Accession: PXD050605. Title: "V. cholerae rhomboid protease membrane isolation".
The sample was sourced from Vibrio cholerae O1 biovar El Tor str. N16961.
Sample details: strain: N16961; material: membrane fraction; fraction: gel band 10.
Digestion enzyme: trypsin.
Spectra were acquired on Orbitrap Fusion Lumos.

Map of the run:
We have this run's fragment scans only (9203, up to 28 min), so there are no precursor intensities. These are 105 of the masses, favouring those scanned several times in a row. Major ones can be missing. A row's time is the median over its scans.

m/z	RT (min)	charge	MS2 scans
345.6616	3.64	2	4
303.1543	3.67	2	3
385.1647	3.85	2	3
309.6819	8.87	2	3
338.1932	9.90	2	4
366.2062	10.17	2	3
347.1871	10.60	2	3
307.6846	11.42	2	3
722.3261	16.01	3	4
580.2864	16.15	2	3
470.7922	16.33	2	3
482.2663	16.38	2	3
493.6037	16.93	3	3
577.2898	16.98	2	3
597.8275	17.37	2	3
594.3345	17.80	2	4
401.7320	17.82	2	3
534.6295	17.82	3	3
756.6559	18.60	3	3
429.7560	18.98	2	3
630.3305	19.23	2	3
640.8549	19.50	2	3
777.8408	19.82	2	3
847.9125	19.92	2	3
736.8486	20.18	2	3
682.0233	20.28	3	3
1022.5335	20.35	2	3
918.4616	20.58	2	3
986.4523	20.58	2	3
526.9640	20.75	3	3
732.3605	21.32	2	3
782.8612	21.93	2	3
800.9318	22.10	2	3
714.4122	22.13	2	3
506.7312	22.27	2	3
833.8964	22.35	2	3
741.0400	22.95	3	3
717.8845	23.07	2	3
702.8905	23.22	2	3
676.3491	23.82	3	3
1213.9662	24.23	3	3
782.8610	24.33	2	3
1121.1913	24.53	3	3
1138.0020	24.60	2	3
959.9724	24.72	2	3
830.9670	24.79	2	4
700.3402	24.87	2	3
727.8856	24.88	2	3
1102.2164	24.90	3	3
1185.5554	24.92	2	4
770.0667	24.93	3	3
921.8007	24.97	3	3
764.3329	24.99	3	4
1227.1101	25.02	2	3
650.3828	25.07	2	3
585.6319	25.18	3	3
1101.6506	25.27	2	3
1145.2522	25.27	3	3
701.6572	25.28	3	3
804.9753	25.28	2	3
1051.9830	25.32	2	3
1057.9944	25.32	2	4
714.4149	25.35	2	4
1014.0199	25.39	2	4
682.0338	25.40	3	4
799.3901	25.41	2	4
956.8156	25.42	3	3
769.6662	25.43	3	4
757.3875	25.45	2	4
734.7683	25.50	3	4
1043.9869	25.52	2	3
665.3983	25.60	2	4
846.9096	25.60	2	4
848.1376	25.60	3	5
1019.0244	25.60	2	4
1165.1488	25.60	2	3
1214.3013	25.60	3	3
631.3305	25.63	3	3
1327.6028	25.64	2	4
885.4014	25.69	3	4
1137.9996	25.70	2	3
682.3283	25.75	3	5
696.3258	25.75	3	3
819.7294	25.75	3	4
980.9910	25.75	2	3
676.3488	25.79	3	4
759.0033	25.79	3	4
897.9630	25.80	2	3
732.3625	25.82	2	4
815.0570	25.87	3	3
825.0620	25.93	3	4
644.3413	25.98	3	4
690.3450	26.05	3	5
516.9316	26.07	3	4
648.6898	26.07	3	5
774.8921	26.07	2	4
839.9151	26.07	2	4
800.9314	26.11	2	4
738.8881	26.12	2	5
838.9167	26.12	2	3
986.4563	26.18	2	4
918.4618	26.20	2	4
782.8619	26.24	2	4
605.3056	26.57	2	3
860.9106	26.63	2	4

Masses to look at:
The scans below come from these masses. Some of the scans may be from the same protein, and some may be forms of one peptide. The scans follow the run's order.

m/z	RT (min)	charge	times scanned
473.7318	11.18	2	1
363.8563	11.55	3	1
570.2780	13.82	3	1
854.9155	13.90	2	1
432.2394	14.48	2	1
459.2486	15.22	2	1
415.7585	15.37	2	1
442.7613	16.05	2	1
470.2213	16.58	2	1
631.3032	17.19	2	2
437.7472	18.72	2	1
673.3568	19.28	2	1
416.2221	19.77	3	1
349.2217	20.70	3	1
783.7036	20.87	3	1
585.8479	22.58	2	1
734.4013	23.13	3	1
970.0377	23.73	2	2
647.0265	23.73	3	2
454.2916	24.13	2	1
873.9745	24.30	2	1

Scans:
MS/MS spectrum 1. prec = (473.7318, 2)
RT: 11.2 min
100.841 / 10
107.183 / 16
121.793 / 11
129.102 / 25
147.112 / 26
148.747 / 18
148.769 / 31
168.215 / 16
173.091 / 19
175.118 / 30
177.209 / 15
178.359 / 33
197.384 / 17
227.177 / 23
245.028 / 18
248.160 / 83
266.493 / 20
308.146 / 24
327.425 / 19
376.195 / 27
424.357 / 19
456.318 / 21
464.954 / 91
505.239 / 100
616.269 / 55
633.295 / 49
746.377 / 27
Peptide candidates:
1) EALQESNR	almost certain, 99%
Protein: Methyl-accepting chemotaxis protein (VC_A1034, Q9KKR7)
Assignments:
a2	173.091
y1	175.118
y5-H2O++	308.146
y3	376.195
y4	505.239
y5-NH3	616.269
y5	633.295
y6	746.377

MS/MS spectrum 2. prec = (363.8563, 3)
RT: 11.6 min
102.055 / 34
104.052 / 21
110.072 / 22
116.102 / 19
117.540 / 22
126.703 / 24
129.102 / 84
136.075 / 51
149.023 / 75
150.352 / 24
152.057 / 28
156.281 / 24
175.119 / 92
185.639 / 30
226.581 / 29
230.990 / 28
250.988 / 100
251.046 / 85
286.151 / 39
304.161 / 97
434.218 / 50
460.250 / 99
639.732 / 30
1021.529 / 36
Peptide candidates: none found

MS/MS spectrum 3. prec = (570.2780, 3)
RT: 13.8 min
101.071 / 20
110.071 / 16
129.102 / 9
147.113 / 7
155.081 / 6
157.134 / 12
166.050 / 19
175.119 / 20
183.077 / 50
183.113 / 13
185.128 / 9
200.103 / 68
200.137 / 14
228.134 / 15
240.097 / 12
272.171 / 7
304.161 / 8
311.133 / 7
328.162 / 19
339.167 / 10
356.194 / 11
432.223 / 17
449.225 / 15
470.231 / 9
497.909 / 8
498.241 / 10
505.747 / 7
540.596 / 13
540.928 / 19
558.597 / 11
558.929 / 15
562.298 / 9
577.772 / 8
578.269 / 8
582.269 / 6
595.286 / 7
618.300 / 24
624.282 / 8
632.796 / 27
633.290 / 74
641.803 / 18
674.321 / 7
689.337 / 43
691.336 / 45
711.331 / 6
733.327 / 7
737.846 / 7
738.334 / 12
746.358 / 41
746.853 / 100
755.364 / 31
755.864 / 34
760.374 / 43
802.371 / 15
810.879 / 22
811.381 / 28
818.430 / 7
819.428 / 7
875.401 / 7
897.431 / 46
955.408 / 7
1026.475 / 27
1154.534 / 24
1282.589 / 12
Peptide candidates:
1) AQQVQQEHAAWQER	almost certain, 99%
Protein: Cell division protein ZapB (zapB, Q9KNP5)
Assignments:
Imm-Q	101.071
Imm-H	110.071
y1	175.119
b2-NH3	183.077
b2	200.103
int QV	228.134
y2	304.161
b3-NH3	311.133
b3	328.162
int QQV	356.194
y3	432.223
y7++	449.225
y9++	577.772
y9++ isotope	578.269
y4	618.300
y10-H2O++	632.796
y10-NH3++	633.290
y10++	641.803
y5	689.337
y11++	691.336
y12-H2O++	746.358
y12-NH3++	746.853
y12++	755.364
y12++ isotope	755.864
y6	760.374
y13-NH3++	810.879
y13-NH3++ isotope	811.381
y7	897.431
y8	1026.475
y9	1154.534
y10	1282.589

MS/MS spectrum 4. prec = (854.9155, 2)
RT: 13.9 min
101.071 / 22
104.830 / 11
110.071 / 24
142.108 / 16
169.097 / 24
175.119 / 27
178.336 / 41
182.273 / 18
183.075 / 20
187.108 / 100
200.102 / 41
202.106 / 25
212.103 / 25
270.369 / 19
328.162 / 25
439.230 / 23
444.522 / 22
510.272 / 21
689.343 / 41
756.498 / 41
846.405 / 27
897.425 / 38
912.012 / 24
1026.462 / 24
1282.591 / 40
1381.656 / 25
The same neutral mass as scan 3, at another charge and at about the same time. Recurring here: scan 3's b2, b3, y1, y5, y7, y8 and y10.
Peptide candidates:
1) AQQVQQEHAAWQER	highly likely, 90%
Protein: Cell division protein ZapB (zapB, Q9KNP5)
Assignments:
Imm-Q	101.071
Imm-H	110.071
y1	175.119
b2-NH3	183.075
b2	200.102
b3	328.162
y5	689.343
prec-NH3++	846.405
y7	897.425
y8	1026.462
y10	1282.591
y11	1381.656

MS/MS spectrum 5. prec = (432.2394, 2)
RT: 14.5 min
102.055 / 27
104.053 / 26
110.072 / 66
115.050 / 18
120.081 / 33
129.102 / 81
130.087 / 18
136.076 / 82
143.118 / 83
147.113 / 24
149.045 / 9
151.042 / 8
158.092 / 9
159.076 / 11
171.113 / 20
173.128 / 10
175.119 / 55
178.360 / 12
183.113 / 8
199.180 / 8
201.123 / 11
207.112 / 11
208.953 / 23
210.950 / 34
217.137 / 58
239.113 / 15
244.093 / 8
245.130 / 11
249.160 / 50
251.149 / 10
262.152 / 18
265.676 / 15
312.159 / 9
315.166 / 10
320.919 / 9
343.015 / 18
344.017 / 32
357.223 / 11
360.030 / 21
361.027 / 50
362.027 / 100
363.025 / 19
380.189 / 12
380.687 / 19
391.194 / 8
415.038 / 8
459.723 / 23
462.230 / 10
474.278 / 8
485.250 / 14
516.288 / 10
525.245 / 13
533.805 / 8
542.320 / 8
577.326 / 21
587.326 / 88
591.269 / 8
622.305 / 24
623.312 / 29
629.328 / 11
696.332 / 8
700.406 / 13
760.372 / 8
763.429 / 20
Peptide candidates:
1) YIANLNR	about even, 50%
2) YLANLNR	about even, 50%
The I/L forms fit the peaks equally well.
Protein: Methyl-accepting chemotaxis protein (VC_A1034, Q9KKR7)
Assignments (top candidate):
Imm-Y	136.076
y1-NH3	158.092
y1	175.119
a2	249.160
b4	462.230
y4	516.288
y5	587.326
y6	700.406

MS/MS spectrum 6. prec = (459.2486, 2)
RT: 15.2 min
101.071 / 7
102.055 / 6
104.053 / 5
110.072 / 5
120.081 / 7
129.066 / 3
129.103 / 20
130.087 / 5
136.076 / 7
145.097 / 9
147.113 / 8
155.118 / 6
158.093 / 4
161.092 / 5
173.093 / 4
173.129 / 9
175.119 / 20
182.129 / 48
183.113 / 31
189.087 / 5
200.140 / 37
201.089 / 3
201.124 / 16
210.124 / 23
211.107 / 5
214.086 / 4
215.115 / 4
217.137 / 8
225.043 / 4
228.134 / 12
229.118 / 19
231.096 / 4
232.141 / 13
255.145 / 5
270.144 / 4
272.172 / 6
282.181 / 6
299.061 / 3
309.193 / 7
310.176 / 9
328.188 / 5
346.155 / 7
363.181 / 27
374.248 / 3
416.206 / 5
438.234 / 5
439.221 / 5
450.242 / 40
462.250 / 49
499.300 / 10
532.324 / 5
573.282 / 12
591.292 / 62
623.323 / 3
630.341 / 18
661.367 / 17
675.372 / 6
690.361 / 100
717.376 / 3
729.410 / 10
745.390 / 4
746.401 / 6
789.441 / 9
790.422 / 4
Peptide candidates:
1) QVVEVMGR	almost certain, 99%
Protein: Methyl-accepting chemotaxis protein (VC_A1034, Q9KKR7)
Assignments:
a1	101.071
Imm-E	102.055
Imm-M	104.053
y1-NH3	158.093
y1	175.119
a2	200.140
int VE-CO	201.124
b2-H2O	210.124
b2-NH3	211.107
y2-NH3	215.115
b2	228.134
int VE	229.118
y2	232.141
b3-H2O	309.193
b3-NH3	310.176
int VVE	328.188
y3-NH3	346.155
y3	363.181
b4-H2O	438.234
b4-NH3	439.221
prec-H2O++	450.242
y4	462.250
y5-H2O	573.282
y5	591.292
y6	690.361

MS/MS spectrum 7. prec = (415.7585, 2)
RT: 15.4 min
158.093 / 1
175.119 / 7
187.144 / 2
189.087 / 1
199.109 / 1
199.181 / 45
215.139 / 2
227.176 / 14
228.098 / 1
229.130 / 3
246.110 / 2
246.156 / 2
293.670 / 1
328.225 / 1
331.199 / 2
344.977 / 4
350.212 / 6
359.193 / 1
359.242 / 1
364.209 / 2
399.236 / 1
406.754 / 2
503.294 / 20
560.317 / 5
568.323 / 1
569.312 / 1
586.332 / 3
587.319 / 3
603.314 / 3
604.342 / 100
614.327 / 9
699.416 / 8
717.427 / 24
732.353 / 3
Peptide candidates:
1) LITSGIAR	highly likely, 90%
2) ILTSGLAR	less likely, 5%
The I/L forms fit the peaks equally well.
Protein: Methyl-accepting chemotaxis protein (VC_A1034, Q9KKR7)
Assignments (top candidate):
y1-NH3	158.093
y1	175.119
int IT-CO	187.144
int TS	189.087
a2	199.181
int IT	215.139
b2	227.176
int TSG-H2O	228.098
y2-NH3	229.130
int TSG	246.110
y2	246.156
y6-H2O++	293.670
b3	328.225
y7-H2O++	350.212
int ITSG	359.193
y3	359.242
y4-NH3	399.236
prec-H2O++	406.754
y5	503.294
y6-H2O	586.332
y6-NH3	587.319
y6	604.342
y7-H2O	699.416
y7	717.427

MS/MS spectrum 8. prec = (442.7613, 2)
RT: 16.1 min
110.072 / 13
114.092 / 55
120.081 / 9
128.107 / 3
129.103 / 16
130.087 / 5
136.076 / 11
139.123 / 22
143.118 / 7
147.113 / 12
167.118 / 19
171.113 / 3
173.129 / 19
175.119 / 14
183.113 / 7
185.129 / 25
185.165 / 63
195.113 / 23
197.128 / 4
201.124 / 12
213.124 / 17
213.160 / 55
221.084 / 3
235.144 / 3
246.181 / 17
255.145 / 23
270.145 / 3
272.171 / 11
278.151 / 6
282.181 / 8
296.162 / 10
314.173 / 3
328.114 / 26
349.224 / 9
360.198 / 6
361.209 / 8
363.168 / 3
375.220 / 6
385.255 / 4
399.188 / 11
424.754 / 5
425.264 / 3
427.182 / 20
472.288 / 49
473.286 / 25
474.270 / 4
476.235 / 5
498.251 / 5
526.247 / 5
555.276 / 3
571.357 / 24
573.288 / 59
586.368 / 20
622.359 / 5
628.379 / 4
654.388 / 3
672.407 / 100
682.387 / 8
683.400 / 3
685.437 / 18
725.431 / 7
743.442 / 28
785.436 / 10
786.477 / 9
Peptide candidates:
1) VLVPDDVK	highly likely, 90%
Protein: Methyl-accepting chemotaxis protein (VC_A1034, Q9KKR7)
Assignments:
y1-H2O	129.103
y1-NH3	130.087
y1	147.113
a2	185.165
b2	213.160
y2	246.181
int PDD	328.114
y3	361.209
int VPDD	427.182
y4	476.235
y5-H2O	555.276
y5	573.288
y7	785.436

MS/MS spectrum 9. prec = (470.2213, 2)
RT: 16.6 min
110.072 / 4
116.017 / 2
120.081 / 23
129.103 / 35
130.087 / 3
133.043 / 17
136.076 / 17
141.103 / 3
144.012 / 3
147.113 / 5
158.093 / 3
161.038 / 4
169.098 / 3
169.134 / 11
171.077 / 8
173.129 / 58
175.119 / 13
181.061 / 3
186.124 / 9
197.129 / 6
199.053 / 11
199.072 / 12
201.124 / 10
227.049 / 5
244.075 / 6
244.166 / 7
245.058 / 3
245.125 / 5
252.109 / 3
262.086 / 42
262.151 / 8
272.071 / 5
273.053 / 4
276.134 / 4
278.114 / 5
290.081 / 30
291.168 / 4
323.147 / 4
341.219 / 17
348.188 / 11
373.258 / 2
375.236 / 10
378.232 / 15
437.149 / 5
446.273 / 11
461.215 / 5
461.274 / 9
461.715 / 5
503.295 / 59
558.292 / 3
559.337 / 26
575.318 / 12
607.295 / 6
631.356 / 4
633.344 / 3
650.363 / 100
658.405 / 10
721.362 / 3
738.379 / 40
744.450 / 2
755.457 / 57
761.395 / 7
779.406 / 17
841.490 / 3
Peptide candidates:
1) C(cam)EFGALSR	almost certain, 99%
Protein: Methyl-accepting chemotaxis protein (VC_A1034, Q9KKR7)
Assignments:
Imm-F	120.081
a1	133.043
y1-NH3	158.093
int LS-CO	173.129
y1	175.119
int LS	201.124
y2-NH3	245.125
a2	262.086
y2	262.151
b2-H2O	272.071
int FGA	276.134
b2	290.081
y3	375.236
b3	437.149
y4	446.273
prec-H2O++	461.215
prec-H2O++ isotope	461.715
y5	503.295
y6	650.363
y7-H2O	761.395
y7	779.406
Another precursor seems to contribute: GKPVWVVR (2+, m/z 470.79): b2 186.124, y3 373.258, y4 559.337, y5 658.405, y6 755.457

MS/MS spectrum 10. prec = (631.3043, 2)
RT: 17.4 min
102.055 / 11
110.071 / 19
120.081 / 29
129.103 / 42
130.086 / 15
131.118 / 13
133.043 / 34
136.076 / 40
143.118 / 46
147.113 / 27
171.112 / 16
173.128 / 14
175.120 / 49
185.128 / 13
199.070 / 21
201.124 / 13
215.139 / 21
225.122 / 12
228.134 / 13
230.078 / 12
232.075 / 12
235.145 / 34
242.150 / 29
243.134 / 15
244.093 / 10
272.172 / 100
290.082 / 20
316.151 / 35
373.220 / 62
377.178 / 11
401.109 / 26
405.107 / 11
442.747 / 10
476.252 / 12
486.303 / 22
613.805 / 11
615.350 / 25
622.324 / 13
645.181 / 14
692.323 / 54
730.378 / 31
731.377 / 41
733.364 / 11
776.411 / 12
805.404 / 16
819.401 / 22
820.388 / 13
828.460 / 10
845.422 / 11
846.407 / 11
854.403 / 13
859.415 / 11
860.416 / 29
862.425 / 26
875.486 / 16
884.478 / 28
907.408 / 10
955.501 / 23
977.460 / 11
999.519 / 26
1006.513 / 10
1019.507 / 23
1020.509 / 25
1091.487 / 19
Peptide candidates:
1) GINDGLSEVSDR	almost certain, 99%
Protein: Methyl-accepting chemotaxis protein (VC_A1034, Q9KKR7)
Assignments:
Imm-E	102.055
a2	143.118
b2	171.112
y1	175.120
y3	377.178
y4	476.252
y6	692.323
y7	805.404
y8	862.425
y9	977.460
y10	1091.487

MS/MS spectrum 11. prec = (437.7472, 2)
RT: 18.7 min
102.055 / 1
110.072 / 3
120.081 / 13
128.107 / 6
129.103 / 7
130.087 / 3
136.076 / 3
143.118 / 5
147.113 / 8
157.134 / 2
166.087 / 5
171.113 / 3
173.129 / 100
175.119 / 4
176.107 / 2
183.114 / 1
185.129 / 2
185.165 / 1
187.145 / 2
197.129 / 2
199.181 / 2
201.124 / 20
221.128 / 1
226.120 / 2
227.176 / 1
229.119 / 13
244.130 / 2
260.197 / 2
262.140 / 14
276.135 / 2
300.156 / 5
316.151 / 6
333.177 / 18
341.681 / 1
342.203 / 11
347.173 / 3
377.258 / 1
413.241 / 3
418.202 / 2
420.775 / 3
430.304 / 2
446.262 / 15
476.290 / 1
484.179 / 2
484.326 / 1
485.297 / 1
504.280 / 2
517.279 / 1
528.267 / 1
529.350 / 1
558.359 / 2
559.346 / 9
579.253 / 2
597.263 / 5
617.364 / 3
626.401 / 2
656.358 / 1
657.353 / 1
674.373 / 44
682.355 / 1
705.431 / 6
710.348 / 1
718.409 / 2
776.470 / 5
Peptide candidates:
1) SIDILADK	almost certain, 99%
Protein: Methyl-accepting chemotaxis protein (VC_A1034, Q9KKR7)
Assignments:
y1-H2O	129.103
y1-NH3	130.087
y1	147.113
int LA-CO	157.134
a2	173.129
b2-H2O	183.114
int LA	185.129
int IL-CO	199.181
b2	201.124
int IL	227.176
int ID	229.119
y2-H2O	244.130
y2	262.140
int LAD	300.156
b3	316.151
y3	333.177
int IDI	342.203
int DILA	413.241
y4	446.262
y5	559.346
y6-H2O	656.358
y6	674.373
Another precursor seems to contribute: VAFQAVIK (2+, m/z 438.27): b2 171.113, y2 260.197, y4 430.304, b5 517.279, y5 558.359, y6 705.431, y7 776.470

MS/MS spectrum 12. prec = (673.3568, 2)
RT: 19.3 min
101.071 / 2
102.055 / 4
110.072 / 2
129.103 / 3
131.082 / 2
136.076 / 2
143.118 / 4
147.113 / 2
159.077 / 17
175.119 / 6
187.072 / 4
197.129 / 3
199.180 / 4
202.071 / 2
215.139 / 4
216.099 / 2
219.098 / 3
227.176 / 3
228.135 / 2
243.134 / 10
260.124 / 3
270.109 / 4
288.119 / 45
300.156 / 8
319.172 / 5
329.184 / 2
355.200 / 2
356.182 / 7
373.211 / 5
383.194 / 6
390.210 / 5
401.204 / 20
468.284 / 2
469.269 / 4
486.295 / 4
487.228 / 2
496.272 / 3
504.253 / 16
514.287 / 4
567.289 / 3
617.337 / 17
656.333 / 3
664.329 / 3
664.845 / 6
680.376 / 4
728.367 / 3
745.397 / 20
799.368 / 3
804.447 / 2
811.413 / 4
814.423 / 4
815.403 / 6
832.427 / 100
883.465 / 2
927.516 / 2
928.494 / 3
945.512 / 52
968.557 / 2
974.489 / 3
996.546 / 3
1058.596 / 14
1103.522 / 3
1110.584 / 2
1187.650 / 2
Peptide candidates:
1) TGELLSQINAGSR	almost certain, 99%
Protein: Methyl-accepting chemotaxis protein (VC_A1034, Q9KKR7)
Assignments:
Imm-Q	101.071
Imm-E	102.055
a2	131.082
b2	159.077
y1	175.119
int GE	187.072
int LL-CO	199.180
int EL-CO	215.139
int SQ	216.099
int LL	227.176
int IN	228.135
int EL	243.134
a3	260.124
b3-H2O	270.109
b3	288.119
int GEL	300.156
y3	319.172
int LSQ	329.184
a4	373.211
b4-H2O	383.194
y4	390.210
b4	401.204
a5	486.295
y5-NH3	487.228
b5-H2O	496.272
y5	504.253
b5	514.287
y6	617.337
prec-NH3++	664.845
y7-NH3	728.367
y7	745.397
y8-H2O	814.423
y8-NH3	815.403
y8	832.427
y9-NH3	928.494
y9	945.512
y10	1058.596
y11	1187.650

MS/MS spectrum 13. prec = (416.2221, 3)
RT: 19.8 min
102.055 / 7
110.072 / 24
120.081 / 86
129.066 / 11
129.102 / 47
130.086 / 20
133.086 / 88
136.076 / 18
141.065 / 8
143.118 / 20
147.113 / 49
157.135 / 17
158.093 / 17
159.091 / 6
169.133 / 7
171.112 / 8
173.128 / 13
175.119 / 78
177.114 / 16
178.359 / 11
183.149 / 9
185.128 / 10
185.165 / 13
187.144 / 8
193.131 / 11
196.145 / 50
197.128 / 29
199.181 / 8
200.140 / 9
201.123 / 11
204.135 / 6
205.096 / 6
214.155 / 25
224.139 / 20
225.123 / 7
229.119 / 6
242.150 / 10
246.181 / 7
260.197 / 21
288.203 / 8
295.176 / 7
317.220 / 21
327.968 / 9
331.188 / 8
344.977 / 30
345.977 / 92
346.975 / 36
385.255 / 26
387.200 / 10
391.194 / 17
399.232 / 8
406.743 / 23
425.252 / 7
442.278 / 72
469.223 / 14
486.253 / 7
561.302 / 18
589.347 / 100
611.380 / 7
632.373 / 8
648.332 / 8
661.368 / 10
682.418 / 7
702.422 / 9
Peptide candidates:
1) KGWNLSGITDR	highly likely, 90%
Protein: Glucose-1-phosphate adenylyltransferase 1 (glgC1, Q9KRB5)
Assignments:
y1-NH3	158.093
Imm-W	159.091
y1	175.119
y3	391.194
b4-NH3	469.223
y5	561.302
y6	648.332

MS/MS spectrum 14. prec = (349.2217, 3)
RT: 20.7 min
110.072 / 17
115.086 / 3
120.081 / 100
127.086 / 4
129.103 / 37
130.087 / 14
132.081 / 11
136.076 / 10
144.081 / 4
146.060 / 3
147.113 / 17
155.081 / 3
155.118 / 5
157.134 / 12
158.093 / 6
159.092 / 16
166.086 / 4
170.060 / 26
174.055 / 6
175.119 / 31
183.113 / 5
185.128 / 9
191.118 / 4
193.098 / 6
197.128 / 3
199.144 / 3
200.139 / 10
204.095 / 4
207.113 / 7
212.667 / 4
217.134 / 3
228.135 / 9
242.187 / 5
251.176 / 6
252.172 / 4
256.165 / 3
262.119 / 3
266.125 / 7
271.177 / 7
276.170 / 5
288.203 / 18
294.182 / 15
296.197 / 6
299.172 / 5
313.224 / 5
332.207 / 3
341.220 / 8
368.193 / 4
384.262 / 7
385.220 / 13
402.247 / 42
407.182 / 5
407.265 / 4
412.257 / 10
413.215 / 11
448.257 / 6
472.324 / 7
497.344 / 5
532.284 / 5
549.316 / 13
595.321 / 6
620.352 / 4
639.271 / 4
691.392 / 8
Peptide candidates:
1) KLALALFNR	about even, 55%
2) KLALAFLNR	about even, 45%
The peaks leave doubt about the order of one residue pair.
Protein: Uncharacterized protein (FXF03_02090, A0ABD7STW9), if the peptide is right
Assignments (top candidate):
Imm-F	120.081
y1-NH3	158.093
y1	175.119
b2	242.187
int ALA	256.165
b3-NH3	296.197
b3	313.224
b5	497.344
y4-NH3	532.284
y4	549.316
y5	620.352

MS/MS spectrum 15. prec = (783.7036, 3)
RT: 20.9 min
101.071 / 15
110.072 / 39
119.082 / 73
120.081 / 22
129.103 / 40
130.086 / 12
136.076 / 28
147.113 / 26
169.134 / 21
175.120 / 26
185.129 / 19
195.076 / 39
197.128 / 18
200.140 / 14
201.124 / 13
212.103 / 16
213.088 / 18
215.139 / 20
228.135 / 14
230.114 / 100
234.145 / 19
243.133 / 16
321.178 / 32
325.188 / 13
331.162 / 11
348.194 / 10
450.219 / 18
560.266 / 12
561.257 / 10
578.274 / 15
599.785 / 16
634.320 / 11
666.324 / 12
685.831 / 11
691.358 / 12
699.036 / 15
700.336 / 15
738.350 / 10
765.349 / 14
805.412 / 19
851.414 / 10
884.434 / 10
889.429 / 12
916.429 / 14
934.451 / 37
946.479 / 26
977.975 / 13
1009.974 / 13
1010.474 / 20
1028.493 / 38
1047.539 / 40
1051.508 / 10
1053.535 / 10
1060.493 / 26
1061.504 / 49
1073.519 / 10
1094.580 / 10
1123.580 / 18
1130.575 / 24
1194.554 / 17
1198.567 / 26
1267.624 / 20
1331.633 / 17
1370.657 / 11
Peptide candidates:
1) TQTSTEEIQHM(ox)IENLQESSK	almost certain, 99%
Protein: Methyl-accepting chemotaxis protein (VC_A1034, Q9KKR7)
Assignments:
Imm-Q	101.071
Imm-H	110.072
y1-H2O	129.103
y1-NH3	130.086
y1	147.113
int NL-CO	200.140
b2-H2O	212.103
b2-NH3	213.088
int EI-CO	215.139
int NL	228.135
b2	230.114
y2	234.145
int EI	243.133
y3	321.178
b3	331.162
y4	450.219
y5-H2O	560.266
y5-NH3	561.257
y5	578.274
y11-CH4SO++	634.320
y11++	666.324
y6	691.358
y7	805.412
y14++	851.414
y8-H2O	916.429
y8	934.451
y17-CH4SO++	977.975
y17++	1009.974
y17++ isotope	1010.474
y18-CH4SO++	1028.493
y9	1047.539
y18-H2O++	1051.508
y18++	1060.493
y10-CH4SO	1130.575
y10	1194.554
y11-CH4SO	1267.624
y11	1331.633

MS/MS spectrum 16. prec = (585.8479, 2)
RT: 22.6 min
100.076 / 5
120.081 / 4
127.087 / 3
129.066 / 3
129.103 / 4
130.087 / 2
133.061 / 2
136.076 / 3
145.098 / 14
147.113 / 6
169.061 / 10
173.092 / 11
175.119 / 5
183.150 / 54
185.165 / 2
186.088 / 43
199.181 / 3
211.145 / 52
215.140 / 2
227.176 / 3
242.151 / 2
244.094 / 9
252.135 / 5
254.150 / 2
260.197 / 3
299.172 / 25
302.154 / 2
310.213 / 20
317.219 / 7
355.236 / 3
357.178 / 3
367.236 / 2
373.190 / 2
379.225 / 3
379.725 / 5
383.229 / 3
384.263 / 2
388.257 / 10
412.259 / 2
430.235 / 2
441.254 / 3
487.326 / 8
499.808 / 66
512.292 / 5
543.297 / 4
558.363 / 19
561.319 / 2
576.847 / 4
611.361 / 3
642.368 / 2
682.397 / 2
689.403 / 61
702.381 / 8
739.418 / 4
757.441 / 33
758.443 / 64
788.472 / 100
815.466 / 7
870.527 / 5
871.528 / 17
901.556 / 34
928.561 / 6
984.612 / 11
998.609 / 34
Peptide candidates:
1) ATPLVMAVAGLK	almost certain, 99%
Protein: Methyl-accepting chemotaxis protein (VC_A1034, Q9KKR7)
Assignments:
int AG	129.066
y1-H2O	129.103
y1-NH3	130.087
a2	145.098
y1	147.113
b2	173.092
int PL-CO	183.150
int PL	211.145
a3	242.151
b3-H2O	252.135
y2	260.197
int AVAG	299.172
int VMA	302.154
int PLV	310.213
y3	317.219
a4	355.236
int MAVA	373.190
b4	383.229
y4	388.257
int PLVM	441.254
y5	487.326
y10++	499.808
int PLVMA	512.292
y6	558.363
prec-H2O++	576.847
int PLVMAV	611.361
y7	689.403
y8	788.472
y9	901.556
y10	998.609

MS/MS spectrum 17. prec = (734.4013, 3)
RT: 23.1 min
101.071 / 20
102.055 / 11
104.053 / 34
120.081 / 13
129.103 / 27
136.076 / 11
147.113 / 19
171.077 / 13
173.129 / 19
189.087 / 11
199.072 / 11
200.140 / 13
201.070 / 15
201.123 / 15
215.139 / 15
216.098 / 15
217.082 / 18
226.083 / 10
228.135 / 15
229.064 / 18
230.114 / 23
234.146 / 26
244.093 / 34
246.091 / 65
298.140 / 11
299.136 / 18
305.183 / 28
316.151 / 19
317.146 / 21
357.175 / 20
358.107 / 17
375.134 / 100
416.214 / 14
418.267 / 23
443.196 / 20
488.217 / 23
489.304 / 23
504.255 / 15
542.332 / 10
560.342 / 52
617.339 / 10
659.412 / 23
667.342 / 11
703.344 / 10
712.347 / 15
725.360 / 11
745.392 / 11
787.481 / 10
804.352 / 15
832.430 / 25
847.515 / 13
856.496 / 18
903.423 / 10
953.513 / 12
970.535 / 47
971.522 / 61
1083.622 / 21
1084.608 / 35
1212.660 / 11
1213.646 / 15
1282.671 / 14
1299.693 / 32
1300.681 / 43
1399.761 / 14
Against scan 12, the neutral mass is about 855.48 Da heavier. Shared peaks include scan 12's y5, y6, y7 and y8.
Peptide candidates:
1) SIDILADKTGELLSQINAGSR	highly likely, 90%
Protein: Methyl-accepting chemotaxis protein (VC_A1034, Q9KKR7)
Assignments:
Imm-Q	101.071
Imm-E	102.055
a2	173.129
b2	201.123
b3-H2O	298.140
b3	316.151
y5	504.255
y6	617.339
y7	745.392
y8	832.430
b19++	970.535

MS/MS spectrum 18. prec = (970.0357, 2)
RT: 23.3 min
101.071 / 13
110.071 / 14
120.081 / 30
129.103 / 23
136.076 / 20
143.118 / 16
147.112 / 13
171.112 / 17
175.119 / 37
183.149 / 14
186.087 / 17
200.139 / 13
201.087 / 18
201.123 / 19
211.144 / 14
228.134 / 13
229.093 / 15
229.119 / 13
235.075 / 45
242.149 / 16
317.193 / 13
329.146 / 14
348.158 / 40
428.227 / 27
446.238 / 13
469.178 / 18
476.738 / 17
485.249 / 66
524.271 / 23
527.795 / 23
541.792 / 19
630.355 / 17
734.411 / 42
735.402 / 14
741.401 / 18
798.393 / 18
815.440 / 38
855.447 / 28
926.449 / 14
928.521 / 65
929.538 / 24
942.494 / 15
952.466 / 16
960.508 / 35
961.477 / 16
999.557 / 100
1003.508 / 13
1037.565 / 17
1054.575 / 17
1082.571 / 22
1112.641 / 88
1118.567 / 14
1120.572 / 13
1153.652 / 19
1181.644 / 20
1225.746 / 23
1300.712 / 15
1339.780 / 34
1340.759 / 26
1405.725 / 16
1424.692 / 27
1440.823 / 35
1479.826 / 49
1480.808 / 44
Peptide candidates:
1) GIAEQTNLLALNAAIEAAR	almost certain, 99%
Protein: Methyl-accepting chemotaxis protein (VC_A1034, Q9KKR7)
Assignments:
Imm-Q	101.071
a2	143.118
b2	171.112
y1	175.119
b3	242.149
y3	317.193
int AEQ	329.146
y4-H2O	428.227
y4	446.238
y6	630.355
y8	815.440
y9	928.521
y10	999.557
y11	1112.641
y13	1339.780
y14	1440.823

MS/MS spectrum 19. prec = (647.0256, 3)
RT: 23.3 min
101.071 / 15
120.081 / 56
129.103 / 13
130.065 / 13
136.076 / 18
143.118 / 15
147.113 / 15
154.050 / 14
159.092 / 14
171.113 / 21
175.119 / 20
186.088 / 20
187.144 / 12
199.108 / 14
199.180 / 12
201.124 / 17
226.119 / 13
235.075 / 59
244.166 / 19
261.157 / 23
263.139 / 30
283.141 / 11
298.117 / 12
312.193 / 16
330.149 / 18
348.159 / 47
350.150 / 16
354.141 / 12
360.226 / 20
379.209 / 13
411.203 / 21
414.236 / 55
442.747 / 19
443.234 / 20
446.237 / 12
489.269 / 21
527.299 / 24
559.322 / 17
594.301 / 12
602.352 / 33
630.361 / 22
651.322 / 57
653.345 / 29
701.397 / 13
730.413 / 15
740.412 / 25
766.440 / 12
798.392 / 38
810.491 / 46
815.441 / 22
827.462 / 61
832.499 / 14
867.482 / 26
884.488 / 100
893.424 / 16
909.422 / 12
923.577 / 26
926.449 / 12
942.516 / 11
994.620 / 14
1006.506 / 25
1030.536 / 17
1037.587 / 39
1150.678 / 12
Same neutral mass as scan 18, in a different charge state and at about the same time. The peaks in common include scan 18's b2, y1, y4, y6 and y8.
Peptide candidates:
1) GIAEQTNLLALNAAIEAAR	highly likely, 90%
Protein: Methyl-accepting chemotaxis protein (VC_A1034, Q9KKR7)
Assignments:
Imm-Q	101.071
a2	143.118
b2	171.113
y1	175.119
y4	446.237
y5	559.322
y6	630.361
y7	701.397
y8	815.441

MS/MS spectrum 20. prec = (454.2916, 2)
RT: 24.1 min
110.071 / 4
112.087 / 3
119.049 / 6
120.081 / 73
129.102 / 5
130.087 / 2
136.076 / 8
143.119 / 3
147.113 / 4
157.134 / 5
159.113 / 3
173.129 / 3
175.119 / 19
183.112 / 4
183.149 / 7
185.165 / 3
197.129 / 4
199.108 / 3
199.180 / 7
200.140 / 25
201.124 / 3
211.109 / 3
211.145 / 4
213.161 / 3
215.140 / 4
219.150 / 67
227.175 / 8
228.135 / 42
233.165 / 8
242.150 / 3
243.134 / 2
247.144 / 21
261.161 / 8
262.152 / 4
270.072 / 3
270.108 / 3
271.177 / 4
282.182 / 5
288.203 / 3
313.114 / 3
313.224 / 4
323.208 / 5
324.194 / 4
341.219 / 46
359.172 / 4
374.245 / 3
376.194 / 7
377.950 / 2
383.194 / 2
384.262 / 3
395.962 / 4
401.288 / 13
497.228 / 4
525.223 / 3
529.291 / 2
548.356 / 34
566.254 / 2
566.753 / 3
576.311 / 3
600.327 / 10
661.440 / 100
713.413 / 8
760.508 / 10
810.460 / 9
Peptide candidates:
1) FVLFLLR	highly likely, 95%
2) FVIFILR	less likely, 5%
The I/L forms fit the peaks equally well.
Protein: Flagellin E (flaE, P0C6C7)
Assignments (top candidate):
Imm-R-NH3	112.087
Imm-F	120.081
y1	175.119
int VL-CO	185.165
int LL-CO	199.180
int VL	213.161
a2	219.150
int LL	227.175
int LF-CO	233.165
b2	247.144
int LF	261.161
y2-NH3	271.177
y2	288.203
int LFL	374.245
y3-NH3	384.262
y3	401.288
y4	548.356
y5	661.440
y6	760.508

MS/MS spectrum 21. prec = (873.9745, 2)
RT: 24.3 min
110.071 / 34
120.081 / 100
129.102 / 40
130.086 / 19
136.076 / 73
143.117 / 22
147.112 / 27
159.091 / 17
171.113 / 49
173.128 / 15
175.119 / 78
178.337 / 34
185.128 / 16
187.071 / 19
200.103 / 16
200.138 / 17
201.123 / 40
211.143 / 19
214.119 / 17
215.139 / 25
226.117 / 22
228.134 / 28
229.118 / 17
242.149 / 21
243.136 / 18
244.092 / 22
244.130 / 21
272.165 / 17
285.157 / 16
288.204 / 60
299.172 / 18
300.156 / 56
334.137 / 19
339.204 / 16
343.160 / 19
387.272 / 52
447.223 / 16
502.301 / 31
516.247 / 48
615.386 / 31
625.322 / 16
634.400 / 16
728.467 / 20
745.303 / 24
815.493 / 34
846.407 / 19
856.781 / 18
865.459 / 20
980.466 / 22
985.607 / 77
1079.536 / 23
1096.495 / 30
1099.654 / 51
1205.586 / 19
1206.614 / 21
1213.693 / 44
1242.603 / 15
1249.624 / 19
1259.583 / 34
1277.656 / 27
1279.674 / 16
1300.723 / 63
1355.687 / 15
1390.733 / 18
Peptide candidates:
1) LGEFSNNIGSILDVIR	almost certain, 99%
Protein: Methyl-accepting chemotaxis protein (VC_A1034, Q9KKR7)
Assignments:
Imm-F	120.081
a2	143.117
b2	171.113
int SI-CO	173.128
y1	175.119
int GE	187.071
int NI-CO	200.138
int SI	201.123
int NI	228.134
int LD	229.118
a3	272.165
int NIG	285.157
y2	288.204
b3	300.156
int GEF	334.137
y3	387.272
b4	447.223
y4	502.301
b5-H2O	516.247
y5	615.386
y6	728.467
y7	815.493
prec-NH3++	865.459
y9	985.607
y10	1099.654
y11	1213.693
y12	1300.723

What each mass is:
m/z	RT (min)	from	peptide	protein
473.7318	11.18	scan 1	EALQESNR	Methyl-accepting chemotaxis protein (Q9KKR7)
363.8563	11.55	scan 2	unknown	-
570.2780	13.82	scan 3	AQQVQQEHAAWQER	zapB
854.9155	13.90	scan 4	AQQVQQEHAAWQER	zapB
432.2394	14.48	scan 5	YIANLNR (I or L uncertain)	Methyl-accepting chemotaxis protein (Q9KKR7)
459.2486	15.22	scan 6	QVVEVMGR	Methyl-accepting chemotaxis protein (Q9KKR7)
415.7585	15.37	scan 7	LITSGIAR	Methyl-accepting chemotaxis protein (Q9KKR7)
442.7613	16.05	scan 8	VLVPDDVK	Methyl-accepting chemotaxis protein (Q9KKR7)
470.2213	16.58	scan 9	C(cam)EFGALSR	Methyl-accepting chemotaxis protein (Q9KKR7)
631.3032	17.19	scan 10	GINDGLSEVSDR	Methyl-accepting chemotaxis protein (Q9KKR7)
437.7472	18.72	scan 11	SIDILADK	Methyl-accepting chemotaxis protein (Q9KKR7)
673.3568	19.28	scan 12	TGELLSQINAGSR	Methyl-accepting chemotaxis protein (Q9KKR7)
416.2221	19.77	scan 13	KGWNLSGITDR	glgC1
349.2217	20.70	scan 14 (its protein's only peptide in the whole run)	KLALALFNR (uncertain)	Uncharacterized protein (A0ABD7STW9), if the peptide is right (rests on one peptide)
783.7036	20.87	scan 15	TQTSTEEIQHM(ox)IENLQESSK	Methyl-accepting chemotaxis protein (Q9KKR7)
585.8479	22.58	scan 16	ATPLVMAVAGLK	Methyl-accepting chemotaxis protein (Q9KKR7)
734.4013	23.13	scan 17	SIDILADKTGELLSQINAGSR	Methyl-accepting chemotaxis protein (Q9KKR7)
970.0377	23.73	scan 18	GIAEQTNLLALNAAIEAAR	Methyl-accepting chemotaxis protein (Q9KKR7)
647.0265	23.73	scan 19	GIAEQTNLLALNAAIEAAR	Methyl-accepting chemotaxis protein (Q9KKR7)
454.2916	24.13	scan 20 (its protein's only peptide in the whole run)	FVLFLLR	flaE (rests on one peptide)
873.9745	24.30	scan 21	LGEFSNNIGSILDVIR	Methyl-accepting chemotaxis protein (Q9KKR7)

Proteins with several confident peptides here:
- Scans 1, 5, 6, 7, 8, 9, 10, 11, 12, 15, 16, 17, 18, 19 and 21: 14 peptides of Methyl-accepting chemotaxis protein (VC_A1034, Q9KKR7). These scans cover residues 40-71, 187-194, 229-236, 239-245, 368-396, 489-523 and 545-572 of its 666 residues.